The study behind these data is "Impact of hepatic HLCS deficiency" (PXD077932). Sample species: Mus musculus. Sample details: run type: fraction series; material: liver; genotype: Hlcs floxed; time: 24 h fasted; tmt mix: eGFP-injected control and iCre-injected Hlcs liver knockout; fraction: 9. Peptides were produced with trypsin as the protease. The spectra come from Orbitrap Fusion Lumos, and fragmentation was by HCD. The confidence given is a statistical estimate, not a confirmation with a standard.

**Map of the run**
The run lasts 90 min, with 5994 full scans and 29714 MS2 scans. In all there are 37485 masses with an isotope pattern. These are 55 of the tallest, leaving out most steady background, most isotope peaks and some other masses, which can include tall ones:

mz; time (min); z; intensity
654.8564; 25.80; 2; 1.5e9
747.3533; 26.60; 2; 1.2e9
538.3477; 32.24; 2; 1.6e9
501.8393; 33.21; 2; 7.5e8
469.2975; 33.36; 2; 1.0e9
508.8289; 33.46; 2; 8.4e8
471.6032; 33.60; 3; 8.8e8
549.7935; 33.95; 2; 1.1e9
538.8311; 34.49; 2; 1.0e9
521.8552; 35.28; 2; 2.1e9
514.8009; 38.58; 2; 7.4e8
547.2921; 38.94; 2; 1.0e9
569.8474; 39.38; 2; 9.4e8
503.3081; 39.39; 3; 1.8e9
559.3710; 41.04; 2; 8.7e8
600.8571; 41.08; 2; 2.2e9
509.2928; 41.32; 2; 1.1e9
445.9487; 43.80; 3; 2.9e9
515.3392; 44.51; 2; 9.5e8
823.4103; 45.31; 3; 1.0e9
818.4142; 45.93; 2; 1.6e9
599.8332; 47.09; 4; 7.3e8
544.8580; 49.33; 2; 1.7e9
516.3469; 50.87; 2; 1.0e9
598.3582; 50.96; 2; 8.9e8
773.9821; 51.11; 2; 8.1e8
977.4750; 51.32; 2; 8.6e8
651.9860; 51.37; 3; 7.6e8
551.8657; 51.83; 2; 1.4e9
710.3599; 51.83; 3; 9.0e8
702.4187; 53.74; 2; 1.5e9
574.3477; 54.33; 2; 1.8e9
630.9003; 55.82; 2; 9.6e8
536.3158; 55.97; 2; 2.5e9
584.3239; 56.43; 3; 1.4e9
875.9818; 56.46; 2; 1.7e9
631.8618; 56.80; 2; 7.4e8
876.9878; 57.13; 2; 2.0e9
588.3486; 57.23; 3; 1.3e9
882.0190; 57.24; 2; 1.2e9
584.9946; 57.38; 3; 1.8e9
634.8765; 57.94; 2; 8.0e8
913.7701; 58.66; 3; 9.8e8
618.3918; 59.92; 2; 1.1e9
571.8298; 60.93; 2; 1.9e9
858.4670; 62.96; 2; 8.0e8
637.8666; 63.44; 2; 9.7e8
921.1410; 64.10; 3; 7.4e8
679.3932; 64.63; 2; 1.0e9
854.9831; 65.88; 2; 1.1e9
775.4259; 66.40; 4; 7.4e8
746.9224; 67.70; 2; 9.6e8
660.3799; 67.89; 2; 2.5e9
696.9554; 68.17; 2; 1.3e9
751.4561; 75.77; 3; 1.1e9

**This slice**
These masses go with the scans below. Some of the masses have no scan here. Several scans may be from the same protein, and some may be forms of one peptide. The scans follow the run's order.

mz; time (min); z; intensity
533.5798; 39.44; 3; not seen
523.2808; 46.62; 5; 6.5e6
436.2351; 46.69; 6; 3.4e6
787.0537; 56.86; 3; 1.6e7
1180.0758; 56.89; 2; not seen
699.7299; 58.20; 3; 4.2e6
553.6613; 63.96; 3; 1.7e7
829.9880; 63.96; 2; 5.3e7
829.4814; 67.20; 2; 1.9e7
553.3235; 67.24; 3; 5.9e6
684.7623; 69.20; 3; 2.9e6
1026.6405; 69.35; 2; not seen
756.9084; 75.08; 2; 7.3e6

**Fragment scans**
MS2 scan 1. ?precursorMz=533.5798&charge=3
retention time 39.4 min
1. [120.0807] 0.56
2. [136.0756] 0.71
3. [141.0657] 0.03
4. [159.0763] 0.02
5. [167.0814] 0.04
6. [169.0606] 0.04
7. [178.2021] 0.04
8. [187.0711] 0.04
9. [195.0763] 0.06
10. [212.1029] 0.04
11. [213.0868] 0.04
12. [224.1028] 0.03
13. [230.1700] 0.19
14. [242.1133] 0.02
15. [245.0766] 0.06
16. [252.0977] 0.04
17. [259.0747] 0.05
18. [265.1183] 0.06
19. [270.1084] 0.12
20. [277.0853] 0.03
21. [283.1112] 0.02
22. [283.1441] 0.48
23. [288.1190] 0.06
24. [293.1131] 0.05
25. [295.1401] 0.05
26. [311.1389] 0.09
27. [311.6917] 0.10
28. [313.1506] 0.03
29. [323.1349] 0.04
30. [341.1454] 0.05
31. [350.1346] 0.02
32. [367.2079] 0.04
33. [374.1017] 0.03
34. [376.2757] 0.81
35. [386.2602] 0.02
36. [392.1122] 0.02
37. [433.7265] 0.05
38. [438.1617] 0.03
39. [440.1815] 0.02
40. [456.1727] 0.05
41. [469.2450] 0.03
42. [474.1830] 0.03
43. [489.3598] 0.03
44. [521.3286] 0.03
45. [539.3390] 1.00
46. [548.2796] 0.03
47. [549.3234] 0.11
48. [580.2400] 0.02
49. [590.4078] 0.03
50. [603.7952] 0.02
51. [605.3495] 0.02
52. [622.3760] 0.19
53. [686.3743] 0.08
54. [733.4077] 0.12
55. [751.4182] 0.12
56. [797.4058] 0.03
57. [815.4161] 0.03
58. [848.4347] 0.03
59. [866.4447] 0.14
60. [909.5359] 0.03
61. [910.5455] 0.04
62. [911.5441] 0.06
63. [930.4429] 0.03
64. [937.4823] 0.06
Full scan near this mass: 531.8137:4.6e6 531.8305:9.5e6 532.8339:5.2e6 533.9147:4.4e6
Ion assignments: 376.2757 (y1 +K(tmt)); 539.3390 (y2 +Y); 686.3743 (y3 +M(ox)); 815.4161 (y4 +E); 930.4429 (y5 +D); 311.1389 (b2 +FY); 440.1815 (b3 +E); 521.3286 (y2-H2O); 622.3760 (y3-CH4SO); 751.4182 (y4-CH4SO); 797.4058 (y4-H2O); 866.4447 (y5-CH4SO); 937.4823 (y6-CH4SO); 580.2400 (b5-H2O); 283.1441 (a2); 141.0657 (GT-H2O internal); 159.0763 (GT internal); 169.0606 (EG-H2O internal); 187.0711 (EG internal); 245.0766 (DE internal); 259.0747 (EM(ox)-H2O internal); 265.1183 (YE-CO internal); 270.1084 (EGT-H2O internal); 277.0853 (EM(ox) internal); 288.1190 (EGT internal); 293.1131 (YE internal); 350.1346 (YEG internal); 374.1017 (DEM(ox)-H2O internal); 392.1122 (DEM(ox) internal); 120.0807 (imm. F); 136.0756 (imm. Y); 230.1700 (whole tag)
Suggested sequence: FYEGTADEM(ox)YK(tmt)
Estimated confidence: almost certain, 99%
Protein: Hydroxyacylglutathione hydrolase, mitochondrial (Hagh, Q99KB8)

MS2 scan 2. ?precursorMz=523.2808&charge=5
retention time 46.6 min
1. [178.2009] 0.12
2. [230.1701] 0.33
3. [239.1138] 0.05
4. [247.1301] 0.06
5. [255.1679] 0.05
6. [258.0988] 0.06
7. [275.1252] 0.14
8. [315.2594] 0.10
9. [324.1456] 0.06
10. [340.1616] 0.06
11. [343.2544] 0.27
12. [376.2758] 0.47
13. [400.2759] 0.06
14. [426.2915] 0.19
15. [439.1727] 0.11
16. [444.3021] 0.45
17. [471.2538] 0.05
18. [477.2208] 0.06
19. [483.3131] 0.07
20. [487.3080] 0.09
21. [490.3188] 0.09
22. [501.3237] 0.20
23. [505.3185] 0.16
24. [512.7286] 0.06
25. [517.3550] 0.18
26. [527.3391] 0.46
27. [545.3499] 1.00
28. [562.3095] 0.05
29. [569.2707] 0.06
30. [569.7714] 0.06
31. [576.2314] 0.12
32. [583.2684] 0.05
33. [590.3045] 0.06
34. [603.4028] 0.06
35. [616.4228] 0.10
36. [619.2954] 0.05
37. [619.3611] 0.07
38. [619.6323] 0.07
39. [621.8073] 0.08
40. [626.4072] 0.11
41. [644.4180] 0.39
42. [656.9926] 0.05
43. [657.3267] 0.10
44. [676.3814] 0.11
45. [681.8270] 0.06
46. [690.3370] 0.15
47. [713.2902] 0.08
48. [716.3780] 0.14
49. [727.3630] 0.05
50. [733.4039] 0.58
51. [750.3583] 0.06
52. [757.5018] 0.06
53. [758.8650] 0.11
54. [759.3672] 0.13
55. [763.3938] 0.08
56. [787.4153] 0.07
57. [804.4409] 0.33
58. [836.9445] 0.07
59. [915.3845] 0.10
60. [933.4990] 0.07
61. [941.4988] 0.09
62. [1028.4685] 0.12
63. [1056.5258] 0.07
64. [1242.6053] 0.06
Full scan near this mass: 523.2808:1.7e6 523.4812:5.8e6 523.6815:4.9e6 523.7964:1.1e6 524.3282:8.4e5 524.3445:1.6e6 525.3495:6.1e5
Ion assignments: 376.2758 (y1 +K(tmt)); 505.3185 (y2 +E); 619.3611 (y3 +N); 676.3814 (y4 +G); 733.4039 (y5 +G); 804.4409 (y6 +A); 941.4988 (y7 +H); 471.2538 (y7++); 1056.5258 (y8 +D); 1242.6053 (y9 +W); 621.8073 (y9++); 690.3370 (y10++ +H); 758.8650 (y11++ +H); 619.2954 (y14+++ +TTH); 656.9926 (y15+++ +L); 343.2544 (b1 +(tmt)-L); 444.3021 (b2 +T); 545.3499 (b3 +T); 644.4180 (b4 +V); 757.5018 (b5 +L); 487.3080 (y2-H2O); 716.3780 (y5-NH3); 787.4153 (y6-NH3); 681.8270 (y10-NH3++); 750.3583 (y11-NH3++); 426.2915 (b2-H2O); 527.3391 (b3-H2O); 626.4072 (b4-H2O); 315.2594 (a1); 517.3550 (a3); 616.4228 (a4); 239.1138 (TH internal); 247.1301 (HH-CO internal); 275.1252 (HH internal); 324.1456 (HW internal); 340.1616 (TTH internal); 439.1727 (HWD internal); 477.2208 (TTHH internal); 576.2314 (HHWD internal); 230.1701 (whole tag); 619.6323 (y14+++ 13C); 657.3267 (y15+++ 13C); 759.3672 (y11++ 13C)
Suggested sequence: (tmt)-LTTVLTTHHHWDHAGGNEK(tmt)
Estimated confidence: almost certain, 99%
Protein: Hydroxyacylglutathione hydrolase, mitochondrial (Hagh, Q99KB8)

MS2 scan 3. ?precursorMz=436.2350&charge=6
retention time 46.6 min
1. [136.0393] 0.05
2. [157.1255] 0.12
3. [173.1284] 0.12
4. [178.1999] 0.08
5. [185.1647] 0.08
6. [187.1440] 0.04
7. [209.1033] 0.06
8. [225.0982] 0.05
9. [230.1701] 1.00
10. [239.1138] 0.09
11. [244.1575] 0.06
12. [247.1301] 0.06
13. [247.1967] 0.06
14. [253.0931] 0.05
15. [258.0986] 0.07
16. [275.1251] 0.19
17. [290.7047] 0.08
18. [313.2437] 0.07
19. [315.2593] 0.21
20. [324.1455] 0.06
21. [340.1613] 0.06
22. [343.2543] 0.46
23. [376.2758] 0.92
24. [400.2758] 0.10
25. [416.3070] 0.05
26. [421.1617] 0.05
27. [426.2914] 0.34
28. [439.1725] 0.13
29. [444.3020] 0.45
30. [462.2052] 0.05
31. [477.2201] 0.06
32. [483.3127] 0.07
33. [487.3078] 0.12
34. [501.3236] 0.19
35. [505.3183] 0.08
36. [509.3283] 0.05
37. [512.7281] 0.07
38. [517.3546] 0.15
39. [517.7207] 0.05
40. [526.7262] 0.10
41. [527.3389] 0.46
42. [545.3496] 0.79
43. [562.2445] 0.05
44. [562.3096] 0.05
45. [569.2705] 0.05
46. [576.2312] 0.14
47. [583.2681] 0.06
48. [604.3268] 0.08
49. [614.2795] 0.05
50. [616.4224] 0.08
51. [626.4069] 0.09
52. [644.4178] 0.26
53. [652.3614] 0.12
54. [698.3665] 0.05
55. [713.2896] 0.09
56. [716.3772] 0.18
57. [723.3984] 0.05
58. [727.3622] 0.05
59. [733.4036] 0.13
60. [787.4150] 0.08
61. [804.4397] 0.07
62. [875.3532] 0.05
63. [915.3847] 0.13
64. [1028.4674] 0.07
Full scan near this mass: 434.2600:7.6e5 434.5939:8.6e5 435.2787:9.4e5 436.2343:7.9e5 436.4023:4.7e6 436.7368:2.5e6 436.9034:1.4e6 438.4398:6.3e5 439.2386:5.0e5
The same neutral mass as scan 2, at another charge and at about the same time. Shared peaks include that scan's b1, b2, b3, b4, y1, y2, y5 and y6.
Ion assignments: 376.2758 (y1 +K(tmt)); 505.3183 (y2 +E); 733.4036 (y5 +GGN); 804.4397 (y6 +A); 343.2543 (b1 +(tmt)-L); 444.3020 (b2 +T); 545.3496 (b3 +T); 644.4178 (b4 +V); 487.3078 (y2-H2O); 244.1575 (y2-H2O++); 716.3772 (y5-NH3); 787.4150 (y6-NH3); 426.2914 (b2-H2O); 527.3389 (b3-H2O); 626.4069 (b4-H2O); 315.2593 (a1); 416.3070 (a2); 517.3546 (a3); 616.4224 (a4); 209.1033 (HA internal); 225.0982 (DH-CO internal); 239.1138 (TH internal); 247.1301 (HH-CO internal); 253.0931 (DH internal); 275.1251 (HH internal); 324.1455 (HW internal); 340.1613 (TTH internal); 439.1725 (HWD internal); 477.2201 (TTHH internal); 576.2312 (HHWD internal); 230.1701 (whole tag)
Suggested sequence: (tmt)-LTTVLTTHHHWDHAGGNEK(tmt)
Estimated confidence: highly likely, 90%
Protein: Hydroxyacylglutathione hydrolase, mitochondrial (Hagh, Q99KB8)

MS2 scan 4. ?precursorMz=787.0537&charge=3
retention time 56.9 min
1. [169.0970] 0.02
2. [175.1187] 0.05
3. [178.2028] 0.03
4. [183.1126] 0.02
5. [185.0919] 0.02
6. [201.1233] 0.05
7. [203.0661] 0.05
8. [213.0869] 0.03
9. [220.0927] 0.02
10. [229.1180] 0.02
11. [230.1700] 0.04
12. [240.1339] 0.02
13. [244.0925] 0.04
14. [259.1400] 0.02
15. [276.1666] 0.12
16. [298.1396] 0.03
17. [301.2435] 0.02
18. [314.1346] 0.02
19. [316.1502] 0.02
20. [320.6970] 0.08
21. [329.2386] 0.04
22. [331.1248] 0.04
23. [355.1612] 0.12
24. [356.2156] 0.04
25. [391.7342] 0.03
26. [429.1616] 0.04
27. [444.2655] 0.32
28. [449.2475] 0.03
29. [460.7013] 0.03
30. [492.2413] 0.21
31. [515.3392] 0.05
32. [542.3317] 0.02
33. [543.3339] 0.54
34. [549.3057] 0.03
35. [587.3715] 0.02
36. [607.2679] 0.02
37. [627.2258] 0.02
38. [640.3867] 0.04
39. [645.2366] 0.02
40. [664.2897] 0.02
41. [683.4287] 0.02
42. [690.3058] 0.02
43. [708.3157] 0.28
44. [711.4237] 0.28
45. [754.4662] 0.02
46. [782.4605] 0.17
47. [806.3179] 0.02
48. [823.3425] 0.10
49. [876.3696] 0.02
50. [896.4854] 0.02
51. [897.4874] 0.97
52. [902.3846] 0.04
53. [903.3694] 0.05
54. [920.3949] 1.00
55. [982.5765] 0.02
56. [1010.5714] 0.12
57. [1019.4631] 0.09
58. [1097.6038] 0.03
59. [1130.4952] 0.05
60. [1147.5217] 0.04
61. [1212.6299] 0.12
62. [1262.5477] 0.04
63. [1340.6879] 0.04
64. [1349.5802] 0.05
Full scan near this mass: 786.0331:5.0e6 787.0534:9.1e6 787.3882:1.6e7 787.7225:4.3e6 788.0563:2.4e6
Ion assignments: 175.1187 (y1 +R); 276.1666 (y2 +T); 492.2413 (y4 +SE); 607.2679 (y5 +D); 708.3157 (y6 +T); 823.3425 (y7 +D); 920.3949 (y8 +P); 460.7013 (y8++); 1019.4631 (y9 +V); 1147.5217 (y10 +Q); 1262.5477 (y11 +D); 1349.5802 (y12 +S); 329.2386 (b1 +(tmt)-V); 444.2655 (b2 +D); 543.3339 (b3 +V); 640.3867 (b4 +P); 711.4237 (b5 +A); 782.4605 (b6 +A); 897.4874 (b7 +D); 1010.5714 (b8 +L); 1097.6038 (b9 +S); 1212.6299 (b10 +D); 1340.6879 (b11 +Q); 259.1400 (y2-NH3); 690.3058 (y6-H2O); 806.3179 (y7-NH3); 902.3846 (y8-H2O); 903.3694 (y8-NH3); 1130.4952 (y10-NH3); 301.2435 (a1); 515.3392 (a3); 683.4287 (a5); 754.4662 (a6); 982.5765 (a8); 169.0970 (PA internal); 183.1126 (LS-H2O internal); 185.0919 (PD-CO internal); 201.1233 (LS internal); 203.0661 (SD internal); 213.0869 (PD internal); 229.1180 (DL internal); 240.1339 (PAA internal); 244.0925 (DQ internal); 298.1396 (DLS-H2O internal); 314.1346 (PDT internal); 316.1502 (DLS internal); 331.1248 (SDQ internal); 355.1612 (PAAD internal); 429.1616 (PDTD internal); 645.2366 (PDTDSE internal); 230.1700 (whole tag)
Suggested sequence: (tmt)-VDVPAADLSDQVPDTDSETR
Estimated confidence: almost certain, 99%
Protein: Complement C3 (C3, P01027)

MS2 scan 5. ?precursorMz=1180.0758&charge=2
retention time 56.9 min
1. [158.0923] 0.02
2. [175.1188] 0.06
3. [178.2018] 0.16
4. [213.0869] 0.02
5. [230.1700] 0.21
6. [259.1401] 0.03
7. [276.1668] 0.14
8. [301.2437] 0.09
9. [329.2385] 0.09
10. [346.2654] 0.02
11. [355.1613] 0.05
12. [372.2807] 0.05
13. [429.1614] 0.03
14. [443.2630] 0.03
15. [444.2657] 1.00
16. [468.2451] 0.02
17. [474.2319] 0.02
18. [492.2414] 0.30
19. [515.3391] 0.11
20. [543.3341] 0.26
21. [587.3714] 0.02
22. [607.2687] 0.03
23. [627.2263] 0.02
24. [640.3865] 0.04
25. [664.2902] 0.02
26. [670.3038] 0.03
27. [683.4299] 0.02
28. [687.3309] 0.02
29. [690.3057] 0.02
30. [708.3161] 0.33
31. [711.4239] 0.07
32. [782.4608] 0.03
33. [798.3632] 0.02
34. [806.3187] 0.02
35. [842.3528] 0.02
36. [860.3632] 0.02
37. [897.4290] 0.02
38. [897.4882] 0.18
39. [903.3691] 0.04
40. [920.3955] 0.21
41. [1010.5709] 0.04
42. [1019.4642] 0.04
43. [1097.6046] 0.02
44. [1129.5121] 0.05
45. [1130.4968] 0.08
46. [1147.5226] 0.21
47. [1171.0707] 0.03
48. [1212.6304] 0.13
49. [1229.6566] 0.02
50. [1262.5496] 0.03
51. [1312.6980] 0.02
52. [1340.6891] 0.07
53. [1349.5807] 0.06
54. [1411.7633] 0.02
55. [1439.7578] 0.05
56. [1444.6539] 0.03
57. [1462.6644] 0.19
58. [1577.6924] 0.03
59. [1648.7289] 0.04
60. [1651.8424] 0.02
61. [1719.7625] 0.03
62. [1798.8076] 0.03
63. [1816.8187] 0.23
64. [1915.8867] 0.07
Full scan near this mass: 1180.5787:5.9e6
The same neutral mass as scan 4, in a different charge state and at about the same time. The peaks in common include that scan's y4, y5, y6, y8, y9, y10, y11 and y12.
Ion assignments: 175.1188 (y1 +R); 276.1668 (y2 +T); 492.2414 (y4 +SE); 607.2687 (y5 +D); 708.3161 (y6 +T); 920.3955 (y8 +PD); 1019.4642 (y9 +V); 1147.5226 (y10 +Q); 1262.5496 (y11 +D); 1349.5807 (y12 +S); 1462.6644 (y13 +L); 1577.6924 (y14 +D); 1648.7289 (y15 +A); 1719.7625 (y16 +A); 1816.8187 (y17 +P); 1915.8867 (y18 +V); 329.2385 (b1 +(tmt)-V); 444.2657 (b2 +D); 543.3341 (b3 +V); 640.3865 (b4 +P); 711.4239 (b5 +A); 782.4608 (b6 +A); 897.4882 (b7 +D); 1010.5709 (b8 +L); 1097.6046 (b9 +S); 1212.6304 (b10 +D); 1340.6891 (b11 +Q); 1439.7578 (b12 +V); 1651.8424 (b14 +PD); 158.0923 (y1-NH3); 259.1401 (y2-NH3); 474.2319 (y4-H2O); 690.3057 (y6-H2O); 806.3187 (y7-NH3); 903.3691 (y8-NH3); 1129.5121 (y10-H2O); 1130.4968 (y10-NH3); 1444.6539 (y13-H2O); 1798.8076 (y17-H2O); 301.2437 (a1); 515.3391 (a3); 683.4299 (a5); 1312.6980 (a11); 1411.7633 (a12); 1171.0707 (prec-H2O++); 213.0869 (PD internal); 355.1613 (PAAD internal); 429.1614 (PDTD internal); 468.2451 (PAADL internal); 230.1700 (whole tag)
Suggested sequence: (tmt)-VDVPAADLSDQVPDTDSETR
Estimated confidence: almost certain, 99%
Protein: Complement C3 (C3, P01027)

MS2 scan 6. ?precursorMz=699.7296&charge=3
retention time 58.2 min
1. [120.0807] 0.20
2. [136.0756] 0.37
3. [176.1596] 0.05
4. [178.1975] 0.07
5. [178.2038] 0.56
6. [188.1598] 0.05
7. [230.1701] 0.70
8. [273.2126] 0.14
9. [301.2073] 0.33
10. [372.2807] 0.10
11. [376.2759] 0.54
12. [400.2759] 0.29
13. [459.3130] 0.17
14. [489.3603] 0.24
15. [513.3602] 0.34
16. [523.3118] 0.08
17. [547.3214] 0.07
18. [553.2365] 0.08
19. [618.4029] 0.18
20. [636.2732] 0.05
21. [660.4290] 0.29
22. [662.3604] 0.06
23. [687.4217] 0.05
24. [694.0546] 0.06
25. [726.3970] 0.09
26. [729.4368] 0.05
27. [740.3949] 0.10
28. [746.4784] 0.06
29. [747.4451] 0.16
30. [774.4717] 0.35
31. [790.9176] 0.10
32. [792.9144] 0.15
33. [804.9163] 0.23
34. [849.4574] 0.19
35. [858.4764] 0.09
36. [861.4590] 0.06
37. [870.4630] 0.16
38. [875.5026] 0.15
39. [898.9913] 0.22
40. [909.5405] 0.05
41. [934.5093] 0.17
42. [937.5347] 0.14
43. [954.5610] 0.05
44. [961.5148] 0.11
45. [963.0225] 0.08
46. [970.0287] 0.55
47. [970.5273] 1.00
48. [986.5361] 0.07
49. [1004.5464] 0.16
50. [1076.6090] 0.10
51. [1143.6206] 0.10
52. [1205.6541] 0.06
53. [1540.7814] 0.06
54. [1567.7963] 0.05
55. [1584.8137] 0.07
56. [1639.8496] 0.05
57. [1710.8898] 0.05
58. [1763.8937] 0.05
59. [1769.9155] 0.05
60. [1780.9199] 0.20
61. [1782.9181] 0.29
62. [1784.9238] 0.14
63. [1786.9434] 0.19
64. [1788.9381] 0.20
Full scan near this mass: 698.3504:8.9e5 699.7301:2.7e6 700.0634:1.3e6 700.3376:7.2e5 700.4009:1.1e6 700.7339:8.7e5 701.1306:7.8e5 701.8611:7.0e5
Ion assignments: 376.2759 (y1 +K(tmt)); 489.3603 (y2 +L); 618.4029 (y3 +E); 747.4451 (y4 +E); 875.5026 (y5 +Q); 1004.5464 (y6 +E); 662.3604 (y8++ +YR); 1584.8137 (y10 +FN); 792.9144 (y10++); 849.4574 (y11++ +L); 898.9913 (y12++ +V); 301.2073 (b1 +(tmt)-A); 400.2759 (b2 +V); 513.3602 (b3 +L); 660.4290 (b4 +F); 774.4717 (b5 +N); 937.5347 (b6 +Y); 547.3214 (b7++ +R); 740.3949 (b10++ +EQE); 804.9163 (b11++ +E); 861.4590 (b12++ +L); 729.4368 (y4-H2O); 858.4764 (y5-NH3); 986.5361 (y6-H2O); 1143.6206 (y7-NH3); 1567.7963 (y10-NH3); 1076.6090 (b7-NH3); 1205.6541 (b8-NH3); 273.2126 (a1); 372.2807 (a2); 746.4784 (a5); 909.5405 (a6); 694.0546 (prec-NH3+++); 120.0807 (imm. F); 136.0756 (imm. Y); 230.1701 (whole tag)
Suggested sequence: (tmt)-AVLFNYREQEELK(tmt)
Estimated confidence: almost certain, 99%
Protein: Complement C3 (C3, P01027)

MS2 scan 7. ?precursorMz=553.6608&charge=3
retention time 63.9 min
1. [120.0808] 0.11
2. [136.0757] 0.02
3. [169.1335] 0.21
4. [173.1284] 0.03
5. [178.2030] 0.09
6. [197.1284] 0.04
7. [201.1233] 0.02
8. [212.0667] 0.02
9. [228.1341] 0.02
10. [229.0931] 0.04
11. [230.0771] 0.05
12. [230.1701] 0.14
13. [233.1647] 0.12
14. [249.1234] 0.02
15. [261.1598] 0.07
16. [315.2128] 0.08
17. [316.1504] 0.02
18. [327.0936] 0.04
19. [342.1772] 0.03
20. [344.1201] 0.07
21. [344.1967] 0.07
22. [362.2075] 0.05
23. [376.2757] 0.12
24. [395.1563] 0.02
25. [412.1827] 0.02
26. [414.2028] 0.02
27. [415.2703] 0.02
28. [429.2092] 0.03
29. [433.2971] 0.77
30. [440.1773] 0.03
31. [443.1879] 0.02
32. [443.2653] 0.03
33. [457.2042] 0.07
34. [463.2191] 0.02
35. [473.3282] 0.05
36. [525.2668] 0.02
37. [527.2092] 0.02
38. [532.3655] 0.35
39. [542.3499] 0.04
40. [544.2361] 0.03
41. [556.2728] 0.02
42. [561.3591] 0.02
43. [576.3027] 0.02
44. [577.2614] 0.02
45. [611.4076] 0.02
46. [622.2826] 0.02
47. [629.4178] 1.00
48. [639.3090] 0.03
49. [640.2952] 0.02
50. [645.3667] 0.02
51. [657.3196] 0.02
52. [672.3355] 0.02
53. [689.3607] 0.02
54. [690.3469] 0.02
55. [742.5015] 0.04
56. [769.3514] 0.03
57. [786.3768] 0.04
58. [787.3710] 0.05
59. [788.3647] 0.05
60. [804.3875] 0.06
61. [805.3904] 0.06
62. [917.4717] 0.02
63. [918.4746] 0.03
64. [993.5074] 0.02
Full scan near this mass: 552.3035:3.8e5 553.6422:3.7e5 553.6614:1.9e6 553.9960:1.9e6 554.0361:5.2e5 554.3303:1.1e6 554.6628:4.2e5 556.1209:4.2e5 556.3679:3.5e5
Ion assignments: 376.2757 (y1 +K(tmt)); 433.2971 (y2 +G); 532.3655 (y3 +V); 629.4178 (y4 +P); 315.2128 (y4++); 742.5015 (y5 +L); 261.1598 (b2 +IF); 362.2075 (b3 +T); 576.3027 (b5 +VD); 690.3469 (b6 +N); 804.3875 (b7 +N); 917.4717 (b8 +L); 611.4076 (y4-H2O); 344.1967 (b3-H2O); 443.2653 (b4-H2O); 672.3355 (b6-H2O); 786.3768 (b7-H2O); 233.1647 (a2); 169.1335 (PV-CO internal); 173.1284 (TV-CO internal); 197.1284 (PV internal); 201.1233 (TV internal); 228.1341 (NL internal); 229.0931 (NN internal); 230.0771 (DN internal); 249.1234 (FT internal); 316.1504 (TVD internal); 342.1772 (NNL internal); 344.1201 (DNN internal); 443.1879 (VDNN internal); 457.2042 (DNNL internal); 463.2191 (FTVD internal); 120.0808 (imm. F); 230.1701 (whole tag)
Suggested sequence: IFTVDNNLLPVGK(tmt)
Estimated confidence: almost certain, 99%
Protein: Complement C3 (C3, P01027)

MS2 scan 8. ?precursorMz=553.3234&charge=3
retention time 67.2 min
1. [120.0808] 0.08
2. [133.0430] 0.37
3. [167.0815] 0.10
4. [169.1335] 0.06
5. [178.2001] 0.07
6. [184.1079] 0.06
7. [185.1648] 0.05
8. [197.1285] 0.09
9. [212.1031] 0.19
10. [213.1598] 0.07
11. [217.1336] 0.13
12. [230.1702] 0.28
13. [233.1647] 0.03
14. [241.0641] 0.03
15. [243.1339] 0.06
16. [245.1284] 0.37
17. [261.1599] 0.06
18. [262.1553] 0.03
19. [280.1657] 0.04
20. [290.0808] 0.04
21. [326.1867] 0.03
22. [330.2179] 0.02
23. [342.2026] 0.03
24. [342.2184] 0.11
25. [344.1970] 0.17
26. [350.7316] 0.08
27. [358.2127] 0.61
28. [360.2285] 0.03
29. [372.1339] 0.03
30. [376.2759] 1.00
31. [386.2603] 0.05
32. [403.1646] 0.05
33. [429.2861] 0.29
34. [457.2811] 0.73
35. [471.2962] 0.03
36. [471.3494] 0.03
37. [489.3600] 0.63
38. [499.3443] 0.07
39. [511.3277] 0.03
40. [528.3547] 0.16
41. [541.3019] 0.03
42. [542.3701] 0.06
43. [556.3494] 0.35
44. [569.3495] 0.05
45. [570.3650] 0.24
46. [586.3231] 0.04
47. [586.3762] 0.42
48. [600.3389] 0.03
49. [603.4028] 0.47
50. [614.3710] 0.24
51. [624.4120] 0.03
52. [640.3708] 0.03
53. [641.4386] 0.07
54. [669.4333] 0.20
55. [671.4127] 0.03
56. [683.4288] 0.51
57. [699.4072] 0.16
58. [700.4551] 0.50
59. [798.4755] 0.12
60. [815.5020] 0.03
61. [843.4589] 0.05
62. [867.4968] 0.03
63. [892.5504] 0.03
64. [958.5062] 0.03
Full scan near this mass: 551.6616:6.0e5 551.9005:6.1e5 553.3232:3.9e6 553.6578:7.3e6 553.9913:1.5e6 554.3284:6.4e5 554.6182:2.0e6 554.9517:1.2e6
Ion assignments: 376.2759 (y1 +K(tmt)); 489.3600 (y2 +L); 603.4028 (y3 +N); 700.4551 (y4 +P); 350.7316 (y4++); 197.1285 (b2 +VP); 344.1970 (b3 +F); 457.2811 (b4 +L); 556.3494 (b5 +V); 669.4333 (b6 +L); 798.4755 (b7 +E); 958.5062 (b8 +C(cam)); 471.3494 (y2-H2O); 586.3762 (y3-NH3); 683.4288 (y4-NH3); 342.2184 (y4-NH3++); 843.4589 (y5-NH3); 326.1867 (b3-H2O); 169.1335 (a2); 429.2861 (a4); 528.3547 (a5); 641.4386 (a6); 184.1079 (PN-CO internal); 185.1648 (LV-CO internal); 212.1031 (PN internal); 213.1598 (LV internal); 217.1336 (PF-CO internal); 233.1647 (FL-CO internal); 243.1339 (LE internal); 245.1284 (PF internal); 261.1599 (FL internal); 290.0808 (EC(cam) internal); 342.2026 (VLE internal); 358.2127 (PFL internal); 360.2285 (FLV internal); 372.1339 (C(cam)PN internal); 403.1646 (LEC(cam) internal); 570.3650 (PFLVL internal); 699.4072 (PFLVLE internal); 120.0808 (imm. F); 133.0430 (imm. C(cam)); 230.1702 (whole tag)
Suggested sequence: VPFLVLEC(cam)PNLK(tmt)
Estimated confidence: almost certain, 99%
Protein: Oligosaccharyltransferase complex subunit OSTC (Ostc, Q78XF5)

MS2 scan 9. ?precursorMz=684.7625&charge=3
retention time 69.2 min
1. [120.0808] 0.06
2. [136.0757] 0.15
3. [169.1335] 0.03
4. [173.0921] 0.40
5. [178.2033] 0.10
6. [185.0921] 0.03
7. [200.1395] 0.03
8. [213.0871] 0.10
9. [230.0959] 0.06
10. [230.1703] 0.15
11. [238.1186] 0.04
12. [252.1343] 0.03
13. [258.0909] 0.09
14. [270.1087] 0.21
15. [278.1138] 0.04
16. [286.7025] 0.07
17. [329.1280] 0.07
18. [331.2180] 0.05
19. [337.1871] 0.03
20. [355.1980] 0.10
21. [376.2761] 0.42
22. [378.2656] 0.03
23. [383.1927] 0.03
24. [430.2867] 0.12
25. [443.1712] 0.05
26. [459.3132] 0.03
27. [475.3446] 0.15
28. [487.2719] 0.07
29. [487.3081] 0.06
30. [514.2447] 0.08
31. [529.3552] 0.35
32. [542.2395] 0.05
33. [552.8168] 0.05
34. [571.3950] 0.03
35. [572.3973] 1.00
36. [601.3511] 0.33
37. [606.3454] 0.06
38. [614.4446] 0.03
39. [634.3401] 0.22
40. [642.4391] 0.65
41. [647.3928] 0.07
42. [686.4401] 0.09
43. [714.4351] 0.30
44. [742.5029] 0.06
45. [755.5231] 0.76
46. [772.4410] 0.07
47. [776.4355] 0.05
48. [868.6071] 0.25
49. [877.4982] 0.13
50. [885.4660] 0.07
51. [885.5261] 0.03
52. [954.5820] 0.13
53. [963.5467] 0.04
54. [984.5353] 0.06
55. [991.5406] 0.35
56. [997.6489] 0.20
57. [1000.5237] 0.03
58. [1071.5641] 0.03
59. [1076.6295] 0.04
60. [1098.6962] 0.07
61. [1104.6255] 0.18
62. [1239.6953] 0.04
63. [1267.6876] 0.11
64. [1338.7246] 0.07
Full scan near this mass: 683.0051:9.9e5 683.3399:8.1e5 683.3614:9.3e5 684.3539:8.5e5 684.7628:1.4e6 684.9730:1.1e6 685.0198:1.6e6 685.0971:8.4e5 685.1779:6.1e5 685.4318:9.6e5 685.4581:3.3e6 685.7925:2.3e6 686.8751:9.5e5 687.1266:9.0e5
Ion assignments: 376.2761 (y1 +K(tmt)); 475.3446 (y2 +V); 572.3973 (y3 +P); 286.7025 (y3++); 742.5029 (y5 +GI); 954.5820 (y7 +PD); 331.2180 (b1 +(tmt)-T); 430.2867 (b2 +V); 529.3552 (b3 +V); 642.4391 (b4 +I); 755.5231 (b5 +L); 868.6071 (b6 +I); 997.6489 (b7 +E); 1098.6962 (b8 +T); 614.4446 (a4); 185.0921 (PD-CO internal); 213.0871 (PD internal); 270.1087 (PDG internal); 383.1927 (PDGI internal); 230.1703 (whole tag)
Suggested sequence: (tmt)-TVVILIETPDGIPVK(tmt)
Estimated confidence: almost certain, 99%
Protein: Complement C3 (C3, P01027)

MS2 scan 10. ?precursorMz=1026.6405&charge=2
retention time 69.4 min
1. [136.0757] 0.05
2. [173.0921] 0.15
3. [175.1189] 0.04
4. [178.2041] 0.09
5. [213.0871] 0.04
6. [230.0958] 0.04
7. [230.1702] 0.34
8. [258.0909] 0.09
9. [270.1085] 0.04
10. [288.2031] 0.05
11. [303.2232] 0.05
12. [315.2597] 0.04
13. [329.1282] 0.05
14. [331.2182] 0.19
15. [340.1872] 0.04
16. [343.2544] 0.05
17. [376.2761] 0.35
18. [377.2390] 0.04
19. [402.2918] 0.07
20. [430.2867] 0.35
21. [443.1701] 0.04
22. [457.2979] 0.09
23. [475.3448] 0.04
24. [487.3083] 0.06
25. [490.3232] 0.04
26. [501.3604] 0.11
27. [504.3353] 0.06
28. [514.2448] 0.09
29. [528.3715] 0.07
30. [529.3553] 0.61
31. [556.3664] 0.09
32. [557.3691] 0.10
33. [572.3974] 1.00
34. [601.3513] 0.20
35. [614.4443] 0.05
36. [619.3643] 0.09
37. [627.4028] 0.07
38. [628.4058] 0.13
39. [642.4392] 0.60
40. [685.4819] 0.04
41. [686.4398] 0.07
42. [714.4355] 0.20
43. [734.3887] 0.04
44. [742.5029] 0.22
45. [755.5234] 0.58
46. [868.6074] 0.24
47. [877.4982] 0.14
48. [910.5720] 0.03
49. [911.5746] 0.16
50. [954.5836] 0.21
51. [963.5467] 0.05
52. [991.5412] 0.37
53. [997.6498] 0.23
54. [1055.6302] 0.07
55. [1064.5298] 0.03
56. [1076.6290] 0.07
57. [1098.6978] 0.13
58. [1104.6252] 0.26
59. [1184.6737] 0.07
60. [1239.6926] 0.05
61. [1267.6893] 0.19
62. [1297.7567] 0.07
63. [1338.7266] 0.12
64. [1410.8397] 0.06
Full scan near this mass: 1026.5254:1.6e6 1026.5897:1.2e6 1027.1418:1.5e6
Same neutral mass as scan 9, in a different charge state and at about the same time. Shared peaks include scan 9's b6, b7, b8, y1, y2, y3, y5 and y7.
Ion assignments: 376.2761 (y1 +K(tmt)); 475.3448 (y2 +V); 572.3974 (y3 +P); 685.4819 (y4 +I); 742.5029 (y5 +G); 954.5836 (y7 +PD); 1055.6302 (y8 +T); 1184.6737 (y9 +E); 1297.7567 (y10 +I); 1410.8397 (y11 +L); 331.2182 (b1 +(tmt)-T); 430.2867 (b2 +V); 529.3553 (b3 +V); 642.4392 (b4 +I); 755.5234 (b5 +L); 868.6074 (b6 +I); 997.6498 (b7 +E); 1098.6978 (b8 +T); 303.2232 (a1); 402.2918 (a2); 501.3604 (a3); 614.4443 (a4); 213.0871 (PD internal); 270.1085 (PDG internal); 230.1702 (whole tag)
Suggested sequence: (tmt)-TVVILIETPDGIPVK(tmt)
Estimated confidence: almost certain, 99%
Protein: Complement C3 (C3, P01027)

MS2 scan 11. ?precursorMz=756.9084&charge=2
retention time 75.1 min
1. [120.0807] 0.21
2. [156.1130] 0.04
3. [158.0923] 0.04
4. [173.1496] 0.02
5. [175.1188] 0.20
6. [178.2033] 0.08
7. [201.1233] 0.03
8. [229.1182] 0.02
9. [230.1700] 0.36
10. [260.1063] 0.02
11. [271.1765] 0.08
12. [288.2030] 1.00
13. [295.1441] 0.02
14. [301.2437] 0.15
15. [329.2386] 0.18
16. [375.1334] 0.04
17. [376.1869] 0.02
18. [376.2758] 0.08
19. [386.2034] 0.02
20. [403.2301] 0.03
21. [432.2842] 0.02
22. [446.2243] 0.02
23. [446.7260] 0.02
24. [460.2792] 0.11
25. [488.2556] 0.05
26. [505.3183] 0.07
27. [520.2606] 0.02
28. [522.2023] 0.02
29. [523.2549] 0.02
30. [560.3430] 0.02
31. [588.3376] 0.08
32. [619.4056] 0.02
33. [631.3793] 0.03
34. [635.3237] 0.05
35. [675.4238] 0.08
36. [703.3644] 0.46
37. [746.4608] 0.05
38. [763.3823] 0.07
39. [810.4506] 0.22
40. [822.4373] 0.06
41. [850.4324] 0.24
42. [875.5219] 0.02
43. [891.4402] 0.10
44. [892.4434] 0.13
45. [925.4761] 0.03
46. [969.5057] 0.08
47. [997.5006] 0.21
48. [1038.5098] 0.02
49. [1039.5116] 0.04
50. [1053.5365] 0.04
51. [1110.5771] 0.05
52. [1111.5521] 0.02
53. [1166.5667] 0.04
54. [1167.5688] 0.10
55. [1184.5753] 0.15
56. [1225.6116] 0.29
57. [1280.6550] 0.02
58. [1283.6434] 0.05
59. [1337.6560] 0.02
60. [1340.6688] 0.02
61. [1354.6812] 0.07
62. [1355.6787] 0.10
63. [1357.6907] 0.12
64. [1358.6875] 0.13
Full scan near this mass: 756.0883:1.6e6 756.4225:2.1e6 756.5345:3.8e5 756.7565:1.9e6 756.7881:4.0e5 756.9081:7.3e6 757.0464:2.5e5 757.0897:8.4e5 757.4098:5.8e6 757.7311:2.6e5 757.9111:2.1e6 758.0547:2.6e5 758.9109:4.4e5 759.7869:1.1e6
Ion assignments: 175.1188 (y1 +R); 288.2030 (y2 +L); 403.2301 (y3 +D); 810.4506 (y6 +FFI); 925.4761 (y7 +D); 1053.5365 (y8 +Q); 1184.5753 (y9 +M); 329.2386 (b1 +(tmt)-V); 460.2792 (b2 +M); 588.3376 (b3 +Q); 703.3644 (b4 +D); 850.4324 (b5 +F); 997.5006 (b6 +F); 1110.5771 (b7 +I); 1225.6116 (b8 +D); 158.0923 (y1-NH3); 271.1765 (y2-NH3); 386.2034 (y3-NH3); 1166.5667 (y9-H2O); 301.2437 (a1); 432.2842 (a2); 560.3430 (a3); 822.4373 (a5); 969.5057 (a6); 201.1233 (ID-CO internal); 229.1182 (ID internal); 260.1063 (MQ internal); 295.1441 (FF internal); 375.1334 (MQD internal); 376.1869 (FID internal); 522.2023 (MQDF internal); 523.2549 (DFFI internal); 120.0807 (imm. F); 230.1700 (whole tag)
Suggested sequence: (tmt)-VMQDFFIDLR
Estimated confidence: almost certain, 99%
Protein: Complement C3 (C3, P01027)
Probably co-isolated: (tmt)-EEFQQFAGLLQAGIEK(tmt)/3 at m/z 756.09, with 376.2758 (y1); 488.2556 (b2); 505.3183 (y2); 635.3237 (b3); 675.4238 (y4); 746.4608 (y5); 763.3823 (b4); 891.4402 (b5); 1038.5098 (b6)

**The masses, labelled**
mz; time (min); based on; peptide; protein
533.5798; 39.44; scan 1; FYEGTADEM(ox)YK(tmt); Hagh
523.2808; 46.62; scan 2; (tmt)-LTTVLTTHHHWDHAGGNEK(tmt); Hagh
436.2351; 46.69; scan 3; (tmt)-LTTVLTTHHHWDHAGGNEK(tmt); Hagh
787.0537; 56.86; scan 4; (tmt)-VDVPAADLSDQVPDTDSETR; C3
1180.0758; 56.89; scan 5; (tmt)-VDVPAADLSDQVPDTDSETR; C3
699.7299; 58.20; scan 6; (tmt)-AVLFNYREQEELK(tmt); C3
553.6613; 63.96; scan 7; IFTVDNNLLPVGK(tmt); C3
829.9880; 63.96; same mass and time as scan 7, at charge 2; IFTVDNNLLPVGK(tmt); C3
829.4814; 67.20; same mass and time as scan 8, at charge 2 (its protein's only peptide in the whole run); VPFLVLEC(cam)PNLK(tmt); Ostc (rests on one peptide)
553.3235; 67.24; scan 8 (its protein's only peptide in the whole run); VPFLVLEC(cam)PNLK(tmt); Ostc (rests on one peptide)
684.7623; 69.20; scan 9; (tmt)-TVVILIETPDGIPVK(tmt); C3
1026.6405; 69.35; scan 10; (tmt)-TVVILIETPDGIPVK(tmt); C3
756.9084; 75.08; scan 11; (tmt)-VMQDFFIDLR; C3

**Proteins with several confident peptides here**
- Scans 1, 2 and 3: 2 peptides of Hydroxyacylglutathione hydrolase, mitochondrial (Hagh, Q99KB8). These scans cover residues 96-114 and 193-203 of its 309 residues.
- Scans 4, 5, 6, 7, 9, 10 and 11: 5 peptides of Complement C3 (C3, P01027). These scans cover residues 150-177, 825-834, 849-861 and 960-979 of its 1663 residues.